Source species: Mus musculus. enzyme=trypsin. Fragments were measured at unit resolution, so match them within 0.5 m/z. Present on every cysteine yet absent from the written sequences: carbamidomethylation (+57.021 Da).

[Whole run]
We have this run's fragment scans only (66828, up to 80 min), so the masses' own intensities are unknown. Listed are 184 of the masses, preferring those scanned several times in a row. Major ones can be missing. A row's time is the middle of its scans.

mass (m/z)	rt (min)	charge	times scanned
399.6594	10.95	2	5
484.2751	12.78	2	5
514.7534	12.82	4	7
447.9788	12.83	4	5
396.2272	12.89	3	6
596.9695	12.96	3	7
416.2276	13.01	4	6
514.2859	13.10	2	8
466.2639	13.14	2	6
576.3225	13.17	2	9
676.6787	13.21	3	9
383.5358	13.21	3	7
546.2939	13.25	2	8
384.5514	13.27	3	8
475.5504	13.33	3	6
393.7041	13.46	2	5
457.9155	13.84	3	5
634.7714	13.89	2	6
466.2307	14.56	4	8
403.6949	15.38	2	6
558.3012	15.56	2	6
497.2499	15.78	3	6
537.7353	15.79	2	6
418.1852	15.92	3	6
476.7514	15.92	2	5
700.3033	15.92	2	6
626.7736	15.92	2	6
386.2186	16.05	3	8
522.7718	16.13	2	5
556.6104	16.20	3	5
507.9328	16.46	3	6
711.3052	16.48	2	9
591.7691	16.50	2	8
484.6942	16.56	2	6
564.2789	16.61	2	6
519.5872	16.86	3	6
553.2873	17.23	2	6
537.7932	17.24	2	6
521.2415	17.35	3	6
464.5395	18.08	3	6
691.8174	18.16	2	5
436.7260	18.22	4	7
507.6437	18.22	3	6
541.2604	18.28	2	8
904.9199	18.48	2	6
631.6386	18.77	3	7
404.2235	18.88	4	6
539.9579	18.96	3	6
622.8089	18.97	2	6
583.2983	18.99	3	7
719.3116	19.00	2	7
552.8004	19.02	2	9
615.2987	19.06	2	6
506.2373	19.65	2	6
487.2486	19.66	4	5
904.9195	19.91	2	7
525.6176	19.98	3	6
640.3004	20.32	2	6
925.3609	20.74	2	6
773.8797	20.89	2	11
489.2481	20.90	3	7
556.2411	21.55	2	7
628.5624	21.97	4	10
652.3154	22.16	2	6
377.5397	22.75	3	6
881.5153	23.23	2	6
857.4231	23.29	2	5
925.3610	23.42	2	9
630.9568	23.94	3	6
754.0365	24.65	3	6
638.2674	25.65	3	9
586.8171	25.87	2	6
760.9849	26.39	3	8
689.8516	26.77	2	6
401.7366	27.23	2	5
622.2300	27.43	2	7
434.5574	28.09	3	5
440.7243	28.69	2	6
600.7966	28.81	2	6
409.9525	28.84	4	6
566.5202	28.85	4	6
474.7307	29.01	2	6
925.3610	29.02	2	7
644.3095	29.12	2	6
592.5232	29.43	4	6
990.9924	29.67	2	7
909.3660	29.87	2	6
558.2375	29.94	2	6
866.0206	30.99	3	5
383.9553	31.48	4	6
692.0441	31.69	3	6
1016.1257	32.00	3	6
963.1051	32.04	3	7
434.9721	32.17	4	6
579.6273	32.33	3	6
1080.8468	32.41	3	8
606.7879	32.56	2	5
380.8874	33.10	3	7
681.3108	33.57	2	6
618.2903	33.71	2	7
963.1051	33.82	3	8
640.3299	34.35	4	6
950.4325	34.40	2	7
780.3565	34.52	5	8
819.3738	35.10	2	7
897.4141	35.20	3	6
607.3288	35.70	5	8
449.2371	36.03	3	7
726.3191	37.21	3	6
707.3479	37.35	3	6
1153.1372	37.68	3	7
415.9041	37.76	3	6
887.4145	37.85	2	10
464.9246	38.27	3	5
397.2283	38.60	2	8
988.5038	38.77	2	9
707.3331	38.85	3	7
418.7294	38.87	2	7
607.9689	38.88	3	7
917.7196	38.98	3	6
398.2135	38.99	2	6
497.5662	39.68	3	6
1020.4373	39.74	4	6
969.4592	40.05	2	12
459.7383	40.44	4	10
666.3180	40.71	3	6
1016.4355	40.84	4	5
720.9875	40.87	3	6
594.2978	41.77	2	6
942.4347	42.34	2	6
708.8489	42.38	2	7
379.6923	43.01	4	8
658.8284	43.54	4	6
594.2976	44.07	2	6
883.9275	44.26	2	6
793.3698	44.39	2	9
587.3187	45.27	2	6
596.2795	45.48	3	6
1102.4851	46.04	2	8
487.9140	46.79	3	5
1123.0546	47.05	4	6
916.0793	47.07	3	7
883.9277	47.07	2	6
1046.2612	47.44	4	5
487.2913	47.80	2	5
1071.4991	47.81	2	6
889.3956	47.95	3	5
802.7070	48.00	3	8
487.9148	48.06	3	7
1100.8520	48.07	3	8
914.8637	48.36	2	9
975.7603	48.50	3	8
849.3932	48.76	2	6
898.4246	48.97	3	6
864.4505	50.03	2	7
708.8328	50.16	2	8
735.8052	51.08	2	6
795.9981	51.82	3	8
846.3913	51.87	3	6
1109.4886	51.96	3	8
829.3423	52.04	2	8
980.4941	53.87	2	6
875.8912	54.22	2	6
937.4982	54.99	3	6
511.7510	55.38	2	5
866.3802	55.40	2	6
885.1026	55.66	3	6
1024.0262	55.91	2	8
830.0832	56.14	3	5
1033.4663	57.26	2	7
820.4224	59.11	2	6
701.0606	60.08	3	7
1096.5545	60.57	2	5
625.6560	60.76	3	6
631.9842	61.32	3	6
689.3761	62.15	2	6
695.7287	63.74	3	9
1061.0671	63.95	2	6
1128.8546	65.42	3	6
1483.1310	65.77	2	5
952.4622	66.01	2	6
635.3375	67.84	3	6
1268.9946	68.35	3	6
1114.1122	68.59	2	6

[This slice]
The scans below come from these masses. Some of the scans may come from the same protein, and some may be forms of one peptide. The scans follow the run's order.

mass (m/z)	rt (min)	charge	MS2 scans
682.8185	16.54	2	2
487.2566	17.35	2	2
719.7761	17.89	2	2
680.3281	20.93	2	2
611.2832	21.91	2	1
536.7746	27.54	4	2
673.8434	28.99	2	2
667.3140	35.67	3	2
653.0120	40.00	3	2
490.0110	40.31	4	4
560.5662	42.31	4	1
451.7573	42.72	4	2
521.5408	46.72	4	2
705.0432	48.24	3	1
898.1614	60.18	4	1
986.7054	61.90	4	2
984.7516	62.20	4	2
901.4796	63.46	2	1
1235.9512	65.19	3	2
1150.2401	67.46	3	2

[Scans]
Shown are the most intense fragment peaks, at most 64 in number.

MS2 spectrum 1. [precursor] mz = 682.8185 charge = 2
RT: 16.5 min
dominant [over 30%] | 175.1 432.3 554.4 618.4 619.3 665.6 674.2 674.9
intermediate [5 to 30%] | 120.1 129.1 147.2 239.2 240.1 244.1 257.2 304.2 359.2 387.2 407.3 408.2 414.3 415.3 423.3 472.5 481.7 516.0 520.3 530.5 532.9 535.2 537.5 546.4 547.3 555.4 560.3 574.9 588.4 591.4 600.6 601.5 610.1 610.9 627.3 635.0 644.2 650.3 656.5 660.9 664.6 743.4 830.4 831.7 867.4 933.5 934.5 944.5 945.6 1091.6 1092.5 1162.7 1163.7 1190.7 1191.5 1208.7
Fragment ions:
175.1  y1 +R
304.2  y2 +E
432.3  y3 +Q
547.3  y4 +D
257.2  b2 +QQ
933.5  b8
1190.7  b10 +QE
414.3  y3-H2O
743.4  y6-NH3
830.4  y7-NH3
944.5  y8-NH3
472.5  y8-H2O++
1091.6  y9-NH3
239.2  b2-H2O
240.1  b2-NH3
387.2  b3-NH3
588.4  b5-NH3
644.2  b6-H2O
1162.7  a10
674.2  precursor-H2O++
120.1  F immonium
934.5  b8 M+1
945.6  y8-NH3 M+1
1092.5  y9-NH3 M+1
Call: QQFNSGRDQER
How sure: high
Protein: SR-related and CTD-associated factor 4 (Scaf4, Q7TSH6)

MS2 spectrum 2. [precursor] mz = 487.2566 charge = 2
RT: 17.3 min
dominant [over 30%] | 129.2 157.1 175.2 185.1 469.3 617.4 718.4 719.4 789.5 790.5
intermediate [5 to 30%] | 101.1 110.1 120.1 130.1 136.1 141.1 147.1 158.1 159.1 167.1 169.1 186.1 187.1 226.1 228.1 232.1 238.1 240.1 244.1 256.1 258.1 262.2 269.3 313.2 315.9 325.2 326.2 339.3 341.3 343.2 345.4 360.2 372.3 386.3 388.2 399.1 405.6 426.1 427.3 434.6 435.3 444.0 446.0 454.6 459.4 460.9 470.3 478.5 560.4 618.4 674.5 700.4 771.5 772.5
Fragment ions:
175.2  y1 +R
232.1  y2 +G
360.2  y3 +Q
459.4  y4 +V
560.4  y5 +T
617.4  y6 +G
718.4  y7 +T
789.5  y8 +A
444.0  y9++ +P
185.1  b2 +SP
256.1  b3 +A
343.2  y3-NH3
700.4  y7-H2O
167.1  b2-H2O
238.1  b3-H2O
339.3  b4-H2O
157.1  a2
228.1  a3
386.3  a5 or y8-H2O++
771.5  y8-H2O or a9
478.5  precursor-H2O++
618.4  y6 M+1
719.4  y7 M+1
790.5  y8 M+1
Call: SPATGTVQGR
How sure: high
Protein: Cartilage intermediate layer protein 1 (Cilp, Q66K08)

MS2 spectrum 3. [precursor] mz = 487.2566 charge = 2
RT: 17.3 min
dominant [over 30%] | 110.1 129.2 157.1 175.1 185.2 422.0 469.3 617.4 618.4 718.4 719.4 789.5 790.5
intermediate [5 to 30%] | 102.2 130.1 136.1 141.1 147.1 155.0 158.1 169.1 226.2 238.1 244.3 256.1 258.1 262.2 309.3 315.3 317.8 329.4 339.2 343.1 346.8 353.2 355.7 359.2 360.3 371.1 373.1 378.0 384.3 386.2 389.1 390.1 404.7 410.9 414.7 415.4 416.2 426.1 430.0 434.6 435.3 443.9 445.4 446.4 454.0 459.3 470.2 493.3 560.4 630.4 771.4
Same precursor as scan 2 and at about the same time. Recurring here: scan 2's y1, y3, y4, y5, y6, y7, y8 and y9++.
Fragment ions:
175.1  y1 +R
360.3  y3 +QG
459.3  y4 +V
560.4  y5 +T
617.4  y6 +G
309.3  y6++
718.4  y7 +T
789.5  y8 +A
443.9  y9++ +P
185.2  b2 +SP
256.1  b3 +A
238.1  b3-H2O
339.2  b4-H2O
157.1  a2
771.4  y8-H2O or a9
618.4  y6 M+1
719.4  y7 M+1
790.5  y8 M+1
Call: SPATGTVQGR
How sure: high
Protein: Cartilage intermediate layer protein 1 (Cilp, Q66K08)

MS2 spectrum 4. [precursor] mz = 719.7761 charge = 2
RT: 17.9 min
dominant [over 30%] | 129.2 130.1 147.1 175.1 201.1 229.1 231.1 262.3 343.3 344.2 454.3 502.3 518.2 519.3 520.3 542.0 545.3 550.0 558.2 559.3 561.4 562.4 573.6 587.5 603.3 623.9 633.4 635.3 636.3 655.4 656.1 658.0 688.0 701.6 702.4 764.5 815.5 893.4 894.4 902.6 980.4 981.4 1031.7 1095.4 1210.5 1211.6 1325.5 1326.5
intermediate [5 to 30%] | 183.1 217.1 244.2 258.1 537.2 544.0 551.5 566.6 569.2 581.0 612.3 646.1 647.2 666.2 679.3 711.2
Fragment ions:
175.1  y1 +R
262.3  y2 +S
520.3  y4 +EE
635.3  y5 +D
764.5  y6 +E
893.4  y7 +E
980.4  y8 +S
1095.4  y9 +D
1210.5  y10 +D
1325.5  y11 +D
229.1  b2 +LD
244.2  y2-H2O
201.1  a2
894.4  y7 M+1
981.4  y8 M+1
1211.6  y10 M+1
1326.5  y11 M+1
Call: LDDDSEEDEESR
How sure: high
Protein: Splicing factor, suppressor of white-apricot homolog (Sfswap, Q3USH5)

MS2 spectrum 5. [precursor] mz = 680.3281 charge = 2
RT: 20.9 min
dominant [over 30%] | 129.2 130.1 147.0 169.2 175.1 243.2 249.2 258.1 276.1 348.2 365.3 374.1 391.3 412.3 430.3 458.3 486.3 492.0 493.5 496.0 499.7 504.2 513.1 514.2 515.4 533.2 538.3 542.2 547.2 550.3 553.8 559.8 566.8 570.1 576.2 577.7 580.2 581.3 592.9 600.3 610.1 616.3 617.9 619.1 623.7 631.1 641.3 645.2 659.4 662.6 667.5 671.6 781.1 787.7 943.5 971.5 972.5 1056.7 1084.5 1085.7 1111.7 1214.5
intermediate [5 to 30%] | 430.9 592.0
Fragment ions:
147.0  y1 +K
276.1  y2 +E
631.1  y5 +NQI
787.7  y6 +R
243.2  b2 +[Acetyl]-AE
458.3  b4 +NT
971.5  b8
1084.5  b9 +I
671.6  precursor-H2O++
972.5  b8 M+1
Call: [Acetyl]-AENTDRNQIEK
How sure: high
Protein: tRNA pseudouridine(38/39) synthase (Pus3, Q9JI38)

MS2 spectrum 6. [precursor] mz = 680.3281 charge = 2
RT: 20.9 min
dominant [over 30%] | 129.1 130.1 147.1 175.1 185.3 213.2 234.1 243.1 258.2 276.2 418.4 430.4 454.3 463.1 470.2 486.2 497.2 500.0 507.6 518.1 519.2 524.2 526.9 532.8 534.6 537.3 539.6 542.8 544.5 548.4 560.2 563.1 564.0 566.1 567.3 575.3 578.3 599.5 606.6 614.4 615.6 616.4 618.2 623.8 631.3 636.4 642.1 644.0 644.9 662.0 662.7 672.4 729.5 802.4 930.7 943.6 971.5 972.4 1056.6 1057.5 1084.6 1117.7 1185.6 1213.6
Same precursor as scan 5 and at about the same time. Recurring here: that scan's b2, b8, b9, y1, y2 and y5.
Fragment ions:
147.1  y1 +K
276.2  y2 +E
631.3  y5 +NQI
1117.7  y9
623.8  y10++ +E
243.1  b2 +[Acetyl]-AE
729.5  b6
971.5  b8 +NQ
1084.6  b9 +I
1213.6  b10 +E
129.1  y1-H2O
972.4  b8 M+1
Call: [Acetyl]-AENTDRNQIEK
How sure: high
Protein: tRNA pseudouridine(38/39) synthase (Pus3, Q9JI38)

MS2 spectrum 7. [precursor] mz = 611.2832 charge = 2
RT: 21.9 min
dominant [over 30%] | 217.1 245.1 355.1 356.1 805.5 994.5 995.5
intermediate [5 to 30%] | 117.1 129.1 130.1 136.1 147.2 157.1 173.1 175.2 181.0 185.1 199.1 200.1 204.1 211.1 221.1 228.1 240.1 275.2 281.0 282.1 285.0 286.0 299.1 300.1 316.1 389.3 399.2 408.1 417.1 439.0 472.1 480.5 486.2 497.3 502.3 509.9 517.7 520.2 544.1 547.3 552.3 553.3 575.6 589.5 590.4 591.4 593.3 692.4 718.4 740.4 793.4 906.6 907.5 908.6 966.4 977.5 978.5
Fragment ions:
147.2  y1 +K
204.1  y2 +G
275.2  y3 +A
389.3  y4 +N
502.3  y5 +L
589.5  y6 +S
718.4  y7 +E
805.5  y8 +S
906.6  y9 +T
977.5  y10 +A
245.1  b2 +DE
316.1  b3 +A
417.1  b4 +T
129.1  y1-H2O
399.2  b4-H2O
486.2  b5-H2O
217.1  a2
590.4  y6 M+1
978.5  y10 M+1
Call: DEATSESLNAGK
How sure: high
Protein: Cartilage intermediate layer protein 1 (Cilp, Q66K08)

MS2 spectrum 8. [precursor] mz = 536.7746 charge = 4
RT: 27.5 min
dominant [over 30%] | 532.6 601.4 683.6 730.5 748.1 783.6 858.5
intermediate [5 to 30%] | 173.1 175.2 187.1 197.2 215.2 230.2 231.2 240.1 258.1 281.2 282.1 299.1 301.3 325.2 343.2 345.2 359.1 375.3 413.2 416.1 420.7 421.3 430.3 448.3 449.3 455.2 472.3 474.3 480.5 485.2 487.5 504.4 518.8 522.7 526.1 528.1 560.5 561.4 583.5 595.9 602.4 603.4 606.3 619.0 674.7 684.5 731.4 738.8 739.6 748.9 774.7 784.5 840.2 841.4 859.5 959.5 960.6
Fragment ions: none made
Call: no peptide assigned

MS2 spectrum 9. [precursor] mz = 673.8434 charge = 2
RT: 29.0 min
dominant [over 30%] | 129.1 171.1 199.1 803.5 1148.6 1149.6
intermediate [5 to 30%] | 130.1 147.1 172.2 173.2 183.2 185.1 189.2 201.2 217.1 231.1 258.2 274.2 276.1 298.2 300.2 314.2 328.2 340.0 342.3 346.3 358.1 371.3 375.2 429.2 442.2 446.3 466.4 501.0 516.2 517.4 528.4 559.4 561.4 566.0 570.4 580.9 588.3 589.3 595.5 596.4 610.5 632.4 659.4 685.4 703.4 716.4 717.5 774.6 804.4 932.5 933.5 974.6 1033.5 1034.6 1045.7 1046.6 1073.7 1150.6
Fragment ions:
147.1  y1 +K
276.1  y2 +E
375.2  y3 +V
446.3  y4 +A
588.3  y6 +AA
659.4  y7 +A
716.4  y8 +G
803.5  y9 +S
932.5  y10 +E
1033.5  y11 +T
1148.6  y12 +D
199.1  b2 +VV
314.2  b3 +D
129.1  y1-H2O
258.2  y2-H2O
429.2  y4-NH3
171.1  a2
516.2  a5
517.4  y5 or y11++
589.3  y6 M+1
804.4  y9 M+1
933.5  y10 M+1
1034.6  y11 M+1
1149.6  y12 M+1
Call: VVDTESGAAAAVEK
How sure: high
Protein: DNA (cytosine-5)-methyltransferase 1 (Dnmt1, P13864)

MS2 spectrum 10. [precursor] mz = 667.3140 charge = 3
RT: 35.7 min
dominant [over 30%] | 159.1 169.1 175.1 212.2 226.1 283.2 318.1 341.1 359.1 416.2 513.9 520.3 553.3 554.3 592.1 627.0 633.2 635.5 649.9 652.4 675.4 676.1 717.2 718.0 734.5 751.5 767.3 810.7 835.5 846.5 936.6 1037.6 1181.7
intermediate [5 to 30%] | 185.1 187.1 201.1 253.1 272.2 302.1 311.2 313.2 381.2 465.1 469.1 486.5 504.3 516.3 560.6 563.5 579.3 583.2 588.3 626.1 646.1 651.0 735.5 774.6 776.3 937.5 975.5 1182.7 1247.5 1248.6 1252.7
Fragment ions:
175.1  y1 +R
272.2  y2 +P
359.1  y3 +S
416.2  y4 +G
553.3  y5 +H
652.4  y6 +V
751.5  y7 +V
936.6  y9 +GQ
469.1  y9++
313.2  y9+++
1037.6  y10 +T
1181.7  y12 +GS
1252.7  y13 +A
627.0  y13++
675.4  y14++ +P
318.1  b3 +TTD
504.3  b4 +W
185.1  b2-H2O
159.1  W immonium
937.5  y9 M+1
1182.7  y12 M+1
Call: TTDWM[Oxidation]PAGSTGQVVHGSPR
How sure: high
Protein: Cartilage intermediate layer protein 1 (Cilp, Q66K08)

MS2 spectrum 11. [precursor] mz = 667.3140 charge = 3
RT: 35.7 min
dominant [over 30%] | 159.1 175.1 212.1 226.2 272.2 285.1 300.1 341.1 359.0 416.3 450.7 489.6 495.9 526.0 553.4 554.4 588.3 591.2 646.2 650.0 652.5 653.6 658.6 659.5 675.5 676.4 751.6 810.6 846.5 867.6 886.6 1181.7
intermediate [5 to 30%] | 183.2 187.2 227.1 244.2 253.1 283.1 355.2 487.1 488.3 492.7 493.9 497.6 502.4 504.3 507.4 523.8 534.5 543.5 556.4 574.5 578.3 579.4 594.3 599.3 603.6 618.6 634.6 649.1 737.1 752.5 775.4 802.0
The same precursor as scan 10 and at about the same time. Recurring here: scan 10's b4, y2, y4, y5, y6, y7, y12 and y14++.
Fragment ions:
272.2  y2 +PR
416.3  y4 +GS
553.4  y5 +H
652.5  y6 +V
751.6  y7 +V
1181.7  y12
591.2  y12++
675.5  y14++ +PA
450.7  y14+++
504.3  b4
523.8  b10-H2O++
175.1  y1 or a2
159.1  W immonium
554.4  y5 M+1
Call: TTDWM[Oxidation]PAGSTGQVVHGSPR
How sure: high
Protein: Cartilage intermediate layer protein 1 (Cilp, Q66K08)

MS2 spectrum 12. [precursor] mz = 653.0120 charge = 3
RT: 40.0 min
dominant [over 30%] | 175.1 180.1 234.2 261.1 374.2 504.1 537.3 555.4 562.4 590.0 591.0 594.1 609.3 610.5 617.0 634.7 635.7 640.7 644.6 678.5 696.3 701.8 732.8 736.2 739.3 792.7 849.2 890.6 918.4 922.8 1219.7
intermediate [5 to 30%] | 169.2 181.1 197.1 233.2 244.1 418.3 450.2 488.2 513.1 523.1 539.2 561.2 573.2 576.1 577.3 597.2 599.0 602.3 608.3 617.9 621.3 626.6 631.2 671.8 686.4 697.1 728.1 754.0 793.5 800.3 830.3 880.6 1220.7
Fragment ions:
234.2  y2 +SK
418.3  y4 +LA
678.5  y6 +PY
504.1  y10++
1219.7  y12 +PD
610.5  y12++
736.2  y14++ +NH
792.7  y15++ +L
849.2  y16++ +I
922.8  y17++ +M[Oxidation]
261.1  b2 +IM[Oxidation]
374.2  b3 +I
597.2  b11++
640.7  b12++ +S
233.2  a2
244.1  b4++ or b2-NH3
1220.7  y12 M+1
Call: IM[Oxidation]ILNHPDKGGSPYLASK
How sure: high
Protein: DnaJ homolog subfamily C member 15 (Dnajc15, Q78YY6)

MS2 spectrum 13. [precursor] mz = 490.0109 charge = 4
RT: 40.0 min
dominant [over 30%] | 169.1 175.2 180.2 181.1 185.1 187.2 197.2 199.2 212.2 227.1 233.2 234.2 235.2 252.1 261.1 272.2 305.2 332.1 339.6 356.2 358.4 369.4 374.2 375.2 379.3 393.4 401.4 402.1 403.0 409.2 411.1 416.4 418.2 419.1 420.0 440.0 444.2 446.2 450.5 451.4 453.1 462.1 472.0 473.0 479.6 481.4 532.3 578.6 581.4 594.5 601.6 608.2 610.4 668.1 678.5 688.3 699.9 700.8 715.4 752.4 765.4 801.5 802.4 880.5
The same neutral mass as scan 12, in a different charge state and at about the same time. Shared peaks include that scan's b2, b3, y2, y4, y6 and y12++.
Fragment ions:
234.2  y2 +SK
305.2  y3 +A
418.2  y4 +L
581.4  y5 +Y
678.5  y6 +P
765.4  y7 +S
610.4  y12++
261.1  b2 +IM[Oxidation]
374.2  b3 +I
233.2  a2
Call: IM[Oxidation]ILNHPDKGGSPYLASK
How sure: high
Protein: DnaJ homolog subfamily C member 15 (Dnajc15, Q78YY6)

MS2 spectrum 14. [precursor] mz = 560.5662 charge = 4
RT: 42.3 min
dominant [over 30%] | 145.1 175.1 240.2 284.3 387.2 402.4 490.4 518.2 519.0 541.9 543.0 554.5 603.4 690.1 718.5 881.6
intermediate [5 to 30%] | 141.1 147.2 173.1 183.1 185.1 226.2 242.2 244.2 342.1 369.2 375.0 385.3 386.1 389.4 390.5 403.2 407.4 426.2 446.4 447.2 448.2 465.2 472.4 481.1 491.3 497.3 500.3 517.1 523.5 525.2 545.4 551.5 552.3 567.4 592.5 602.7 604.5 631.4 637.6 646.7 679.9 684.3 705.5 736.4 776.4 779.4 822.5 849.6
Fragment ions:
175.1  y1 +R
567.4  y4 +HVR
284.3  y4++
779.4  y6 +PD
490.4  y8++ +SL
554.5  y10++ +AG
402.4  y11+++ +P
646.7  y12++ +S
822.5  y16++
690.1  y20+++
173.1  b2 +TA
497.3  b5 +PAR
518.2  b11++
145.1  a2
242.2  a3
602.7  b13++ or y11++
Call: TAPARVPALASPAGSLPDHVRR
How sure: high
Protein: DNA (cytosine-5)-methyltransferase 1 (Dnmt1, P13864)

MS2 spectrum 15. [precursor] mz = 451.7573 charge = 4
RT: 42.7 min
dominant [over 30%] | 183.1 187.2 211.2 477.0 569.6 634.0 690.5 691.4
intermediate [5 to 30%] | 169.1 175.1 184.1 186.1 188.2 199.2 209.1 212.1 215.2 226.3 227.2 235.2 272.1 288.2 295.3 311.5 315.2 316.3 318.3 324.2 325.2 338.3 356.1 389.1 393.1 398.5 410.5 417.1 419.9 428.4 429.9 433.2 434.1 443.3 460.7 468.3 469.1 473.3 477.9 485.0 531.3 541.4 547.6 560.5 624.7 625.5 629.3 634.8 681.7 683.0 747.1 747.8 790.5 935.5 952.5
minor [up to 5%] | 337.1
Fragment ions:
175.1  y1 +R
473.3  y4 +PSN
629.3  y5 +R
428.4  y7++ +PE
952.5  y8 +P
477.0  y8++
318.3  y8+++
569.6  y10++ +GK
634.0  y11++ +E
690.5  y12++ +L
747.1  y13++ +I
215.2  b2 +TL
272.1  y2-NH3
935.5  y8-NH3
187.2  a2
Call: TLPILEGKPPERPSNR
How sure: high
Protein: Splicing factor, suppressor of white-apricot homolog (Sfswap, Q3USH5)

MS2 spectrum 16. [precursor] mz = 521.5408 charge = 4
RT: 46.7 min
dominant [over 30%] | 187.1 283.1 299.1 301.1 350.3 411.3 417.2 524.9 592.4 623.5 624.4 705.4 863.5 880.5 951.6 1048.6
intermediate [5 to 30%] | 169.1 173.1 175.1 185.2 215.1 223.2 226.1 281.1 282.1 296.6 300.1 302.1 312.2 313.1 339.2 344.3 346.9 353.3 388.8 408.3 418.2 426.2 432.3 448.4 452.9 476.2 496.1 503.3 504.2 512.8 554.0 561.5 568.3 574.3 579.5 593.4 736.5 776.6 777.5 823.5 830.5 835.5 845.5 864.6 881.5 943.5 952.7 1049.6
Relative to scan 14, this peptide measures about 156.10 Da lighter. Recurring here: scan 14's b2 and y1. Shifted by that mass, divided by the ion's charge: scan 14's y4 to 411.3 (y3 here), y6 to 623.5 (y5 here), y11+++ to 350.3 (y10+++ here), y12++ to 568.3 (y11++ here).
Fragment ions:
175.1  y1 +R
411.3  y3 +HV
623.5  y5 +PD
312.2  y5++
736.5  y6 +L
823.5  y7 +S
880.5  y8 +G
951.6  y9 +A
1048.6  y10 +P
524.9  y10++
350.3  y10+++
568.3  y11++ +S
173.1  b2 +TA
299.1  b6++
624.4  y5 M+1
881.5  y8 M+1
952.7  y9 M+1
1049.6  y10 M+1
Call: TAPARVPALASPAGSLPDHVR
How sure: fairly high
Protein: DNA (cytosine-5)-methyltransferase 1 (Dnmt1, P13864)

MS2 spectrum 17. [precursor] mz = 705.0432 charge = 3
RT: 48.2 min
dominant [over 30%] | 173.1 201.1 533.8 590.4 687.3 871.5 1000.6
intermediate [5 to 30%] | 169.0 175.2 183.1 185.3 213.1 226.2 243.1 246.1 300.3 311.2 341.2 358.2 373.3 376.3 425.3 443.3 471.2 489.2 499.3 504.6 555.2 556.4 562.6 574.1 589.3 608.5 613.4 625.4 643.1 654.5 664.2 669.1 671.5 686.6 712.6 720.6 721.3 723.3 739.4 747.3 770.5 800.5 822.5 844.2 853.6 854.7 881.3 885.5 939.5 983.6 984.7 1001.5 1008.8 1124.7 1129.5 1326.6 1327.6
Fragment ions:
376.3  y3 +TQK
489.2  y4 +L
590.4  y5 +T
885.5  y8 +GTH
443.3  y8++
1000.6  y9 +N[Deamidated]
1129.5  y10 +E
201.1  b2 +SL
671.5  b6
871.5  b8 +LS
984.7  b9 +L
358.2  y3-H2O
183.1  b2-H2O
853.6  b8-H2O
173.1  a2
1001.5  y9 M+1
Call: SLLNKDLSLEN[Deamidated]GTHTLTQK
How sure: high
Protein: DNA (cytosine-5)-methyltransferase 1 (Dnmt1, P13864)

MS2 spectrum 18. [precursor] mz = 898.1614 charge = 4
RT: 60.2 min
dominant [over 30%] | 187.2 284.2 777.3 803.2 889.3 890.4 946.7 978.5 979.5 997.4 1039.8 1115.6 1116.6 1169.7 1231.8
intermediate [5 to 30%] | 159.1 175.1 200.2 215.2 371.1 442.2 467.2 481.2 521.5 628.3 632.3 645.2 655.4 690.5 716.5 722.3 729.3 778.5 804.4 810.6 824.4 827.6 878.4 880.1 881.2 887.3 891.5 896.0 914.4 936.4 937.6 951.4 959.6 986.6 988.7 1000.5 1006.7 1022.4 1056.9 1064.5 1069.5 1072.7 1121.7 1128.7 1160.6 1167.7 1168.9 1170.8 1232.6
Fragment ions:
175.1  y1 +R
467.2  y3 +YE
824.4  y7
978.5  y9 +PG
1115.6  y10 +H
803.2  y14++
896.0  y15++ +W
946.7  y16++ +T
997.4  y17++ +T
1231.8  y21++
215.2  b2 +TL
521.5  b10++
1128.7  b11 +S
187.2  a2
159.1  W immonium
979.5  y9 M+1
1116.6  y10 M+1
Call: TLAKPADSQESPGEWTTWFNIDHPGGQGDYER
How sure: fairly high
Protein: Cartilage intermediate layer protein 1 (Cilp, Q66K08)

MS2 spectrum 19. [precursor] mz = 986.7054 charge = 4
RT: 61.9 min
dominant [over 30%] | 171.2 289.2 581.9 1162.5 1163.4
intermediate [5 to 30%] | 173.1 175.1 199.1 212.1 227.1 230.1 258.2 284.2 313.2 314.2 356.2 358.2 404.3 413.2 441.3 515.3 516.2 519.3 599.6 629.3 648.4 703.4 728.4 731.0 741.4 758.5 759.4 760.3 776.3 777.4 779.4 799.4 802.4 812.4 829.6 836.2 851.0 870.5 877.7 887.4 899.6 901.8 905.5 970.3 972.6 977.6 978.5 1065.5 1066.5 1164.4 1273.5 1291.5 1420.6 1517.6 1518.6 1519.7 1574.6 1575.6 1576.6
Fragment ions:
175.1  y1 +R
289.2  y2 +N
404.3  y3 +D
519.3  y4 +D
648.4  y5 +E
776.3  y6 +Q
905.5  y7 +E
1065.5  y8 +C
1162.5  y9 +P
581.9  y9++
1291.5  y10 +E
1420.6  y11 +E
1517.6  y12 +P
1574.6  y13 +G
199.1  b2 +VV
314.2  b3 +D
759.4  b8
972.6  b11 +AAA
887.4  y7-H2O
1273.5  y10-H2O
741.4  b8-H2O
812.4  b9-H2O
171.2  a2
802.4  a9
760.3  b8 M+1
777.4  y6 M+1
1163.4  y9 M+1
1518.6  y12 M+1
1575.6  y13 M+1
Call: VVDTESGAAAAVEKLEEVTAGTQLGPEEPCEQEDDNR
How sure: high
Protein: DNA (cytosine-5)-methyltransferase 1 (Dnmt1, P13864)

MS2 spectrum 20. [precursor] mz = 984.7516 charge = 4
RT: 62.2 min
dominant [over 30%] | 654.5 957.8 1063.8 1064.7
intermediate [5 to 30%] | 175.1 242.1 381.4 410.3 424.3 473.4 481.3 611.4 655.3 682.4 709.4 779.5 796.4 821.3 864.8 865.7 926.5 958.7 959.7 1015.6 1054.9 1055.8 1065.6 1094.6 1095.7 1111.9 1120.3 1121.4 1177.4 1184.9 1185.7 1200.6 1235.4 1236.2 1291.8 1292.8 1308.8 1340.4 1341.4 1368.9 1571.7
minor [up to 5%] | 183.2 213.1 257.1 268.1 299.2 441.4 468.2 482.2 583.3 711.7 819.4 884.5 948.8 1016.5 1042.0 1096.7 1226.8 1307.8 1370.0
Fragment ions:
175.1  y1 +R
473.4  y4 +GQL
926.5  y8
1094.6  y10 +PA
1307.8  y12 +GR
654.5  y12++
864.8  y16++
957.8  y17++ +W
1063.8  y19++ +PD
1120.3  y20++ +L
1184.9  y21++ +E
1235.4  y22++ +T
1291.8  y23++ +L
1340.4  y24++ +P
1368.9  y25++ +G
242.1  b2 +LQ
611.4  b6
682.4  b7 +A
796.4  b8 +N
1200.6  b12
410.3  b4-NH3
779.5  b8-NH3
Call: LQQGLAANPSGYGPLTELPDWSFADGRPAPPMKGQLR
How sure: high
Protein: Large ribosomal subunit protein mL52 (Mrpl52, Q9D0Y8)

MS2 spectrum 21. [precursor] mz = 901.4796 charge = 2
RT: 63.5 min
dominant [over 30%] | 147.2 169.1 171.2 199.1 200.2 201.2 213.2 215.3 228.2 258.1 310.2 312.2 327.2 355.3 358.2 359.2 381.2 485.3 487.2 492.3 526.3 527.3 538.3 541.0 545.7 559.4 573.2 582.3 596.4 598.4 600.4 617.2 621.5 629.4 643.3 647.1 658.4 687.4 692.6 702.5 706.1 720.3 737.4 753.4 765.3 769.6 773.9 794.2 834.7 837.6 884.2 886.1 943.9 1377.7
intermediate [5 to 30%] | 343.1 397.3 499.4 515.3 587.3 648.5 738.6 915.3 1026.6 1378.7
Fragment ions:
147.2  y1 +K
702.5  y6
1377.7  y12
199.1  b2 +VV
312.2  b3 +L
526.3  b5 +LT
515.3  y4-NH3
171.2  a2
397.3  a4
1378.7  y12 M+1
Call: VVLLTQEMDAGIQAWK
How sure: fairly high
Protein: Large ribosomal subunit protein mL52 (Mrpl52, Q9D0Y8)

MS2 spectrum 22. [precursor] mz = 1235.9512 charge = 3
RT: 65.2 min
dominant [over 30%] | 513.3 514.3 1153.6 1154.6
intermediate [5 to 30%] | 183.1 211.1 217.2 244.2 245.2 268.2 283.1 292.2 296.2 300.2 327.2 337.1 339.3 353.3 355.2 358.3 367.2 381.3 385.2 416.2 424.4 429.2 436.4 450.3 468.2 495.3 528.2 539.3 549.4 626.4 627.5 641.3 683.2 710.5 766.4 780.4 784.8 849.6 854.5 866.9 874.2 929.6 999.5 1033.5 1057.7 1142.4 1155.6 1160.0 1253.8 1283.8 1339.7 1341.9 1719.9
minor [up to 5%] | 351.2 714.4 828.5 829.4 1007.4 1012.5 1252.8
Fragment ions:
416.2  y4
513.3  y5 +P
626.4  y6 +L
854.5  y8 +VE
1153.6  y11 +PSD
1252.8  y12 +V
1339.7  y13 +S
1719.9  y17
351.2  b6++
828.5  b14++
495.3  y5-H2O
355.2  b3-NH3
1033.5  b18-H2O++
514.3  y5 M+1
1154.6  y11 M+1
Call: EKNEAENLEENEEPFIAPLGLSVPSDVELPPTAK
How sure: fairly high
Protein: Splicing factor, suppressor of white-apricot homolog (Sfswap, Q3USH5)

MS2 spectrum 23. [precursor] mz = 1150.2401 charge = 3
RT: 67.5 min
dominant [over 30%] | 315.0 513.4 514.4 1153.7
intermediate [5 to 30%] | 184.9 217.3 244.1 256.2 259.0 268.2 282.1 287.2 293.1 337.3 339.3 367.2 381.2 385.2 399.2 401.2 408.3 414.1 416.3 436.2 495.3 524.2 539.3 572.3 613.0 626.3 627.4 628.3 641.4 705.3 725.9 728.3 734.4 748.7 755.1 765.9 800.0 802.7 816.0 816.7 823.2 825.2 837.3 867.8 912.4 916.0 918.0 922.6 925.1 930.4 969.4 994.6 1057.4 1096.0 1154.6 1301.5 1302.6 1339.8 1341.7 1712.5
Against scan 22, the neutral mass is about 257.13 Da lighter. Recurring here: that scan's y4, y5, y6, y11 and y13.
Fragment ions:
416.3  y4
513.4  y5 +P
626.3  y6 +L
969.4  y9 +DVE
1153.7  y11 +PS
1339.8  y13 +SV
244.1  b2 +NE
315.0  b3 +A
1301.5  b11
399.2  y4-NH3
495.3  y5-H2O
837.3  y8-NH3
514.4  y5 M+1
627.4  y6 M+1
1154.6  y11 M+1
1302.6  b11 M+1
Call: NEAENLEENEEPFIAPLGLSVPSDVELPPTAK
How sure: fairly high
Protein: Splicing factor, suppressor of white-apricot homolog (Sfswap, Q3USH5)

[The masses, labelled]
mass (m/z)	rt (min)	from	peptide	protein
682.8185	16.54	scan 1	QQFNSGRDQER	Scaf4
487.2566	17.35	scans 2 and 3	SPATGTVQGR	Cilp
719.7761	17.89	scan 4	LDDDSEEDEESR	Sfswap
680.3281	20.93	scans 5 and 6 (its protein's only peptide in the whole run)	[Acetyl]-AENTDRNQIEK	Pus3 (rests on one peptide)
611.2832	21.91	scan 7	DEATSESLNAGK	Cilp
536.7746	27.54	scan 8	not assigned	-
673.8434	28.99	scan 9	VVDTESGAAAAVEK	Dnmt1
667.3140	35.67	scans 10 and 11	TTDWM[Oxidation]PAGSTGQVVHGSPR	Cilp
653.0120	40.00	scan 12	IM[Oxidation]ILNHPDKGGSPYLASK	Dnajc15
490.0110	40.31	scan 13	IM[Oxidation]ILNHPDKGGSPYLASK	Dnajc15
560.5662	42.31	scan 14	TAPARVPALASPAGSLPDHVRR	Dnmt1
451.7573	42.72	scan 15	TLPILEGKPPERPSNR	Sfswap
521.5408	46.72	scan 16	TAPARVPALASPAGSLPDHVR	Dnmt1
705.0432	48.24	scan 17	SLLNKDLSLEN[Deamidated]GTHTLTQK	Dnmt1
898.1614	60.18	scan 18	TLAKPADSQESPGEWTTWFNIDHPGGQGDYER	Cilp
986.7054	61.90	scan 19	VVDTESGAAAAVEKLEEVTAGTQLGPEEPCEQEDDNR	Dnmt1
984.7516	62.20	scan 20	LQQGLAANPSGYGPLTELPDWSFADGRPAPPMKGQLR	Mrpl52
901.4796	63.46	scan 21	VVLLTQEMDAGIQAWK	Mrpl52
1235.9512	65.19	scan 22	EKNEAENLEENEEPFIAPLGLSVPSDVELPPTAK	Sfswap
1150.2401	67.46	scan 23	NEAENLEENEEPFIAPLGLSVPSDVELPPTAK	Sfswap

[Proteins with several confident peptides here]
- Scans 2, 3, 7, 10, 11 and 18: 4 peptides of Cartilage intermediate layer protein 1 (Cilp, Q66K08). These scans cover residues 42-73, 96-114, 666-677 and 1140-1149 of its 1184 residues.
- Scans 4, 15, 22 and 23: 4 peptides of Splicing factor, suppressor of white-apricot homolog (Sfswap, Q3USH5). These scans cover residues 174-207, 597-608 and 726-741 of its 945 residues.
- Scans 9, 14, 16, 17 and 19: 5 peptides of DNA (cytosine-5)-methyltransferase 1 (Dnmt1, P13864). These scans cover residues 5-26, 84-102 and 203-239 of its 1620 residues.
- Scans 20 and 21: 2 peptides of Large ribosomal subunit protein mL52 (Mrpl52, Q9D0Y8). These scans cover residues 28-64 and 76-91 of its 121 residues.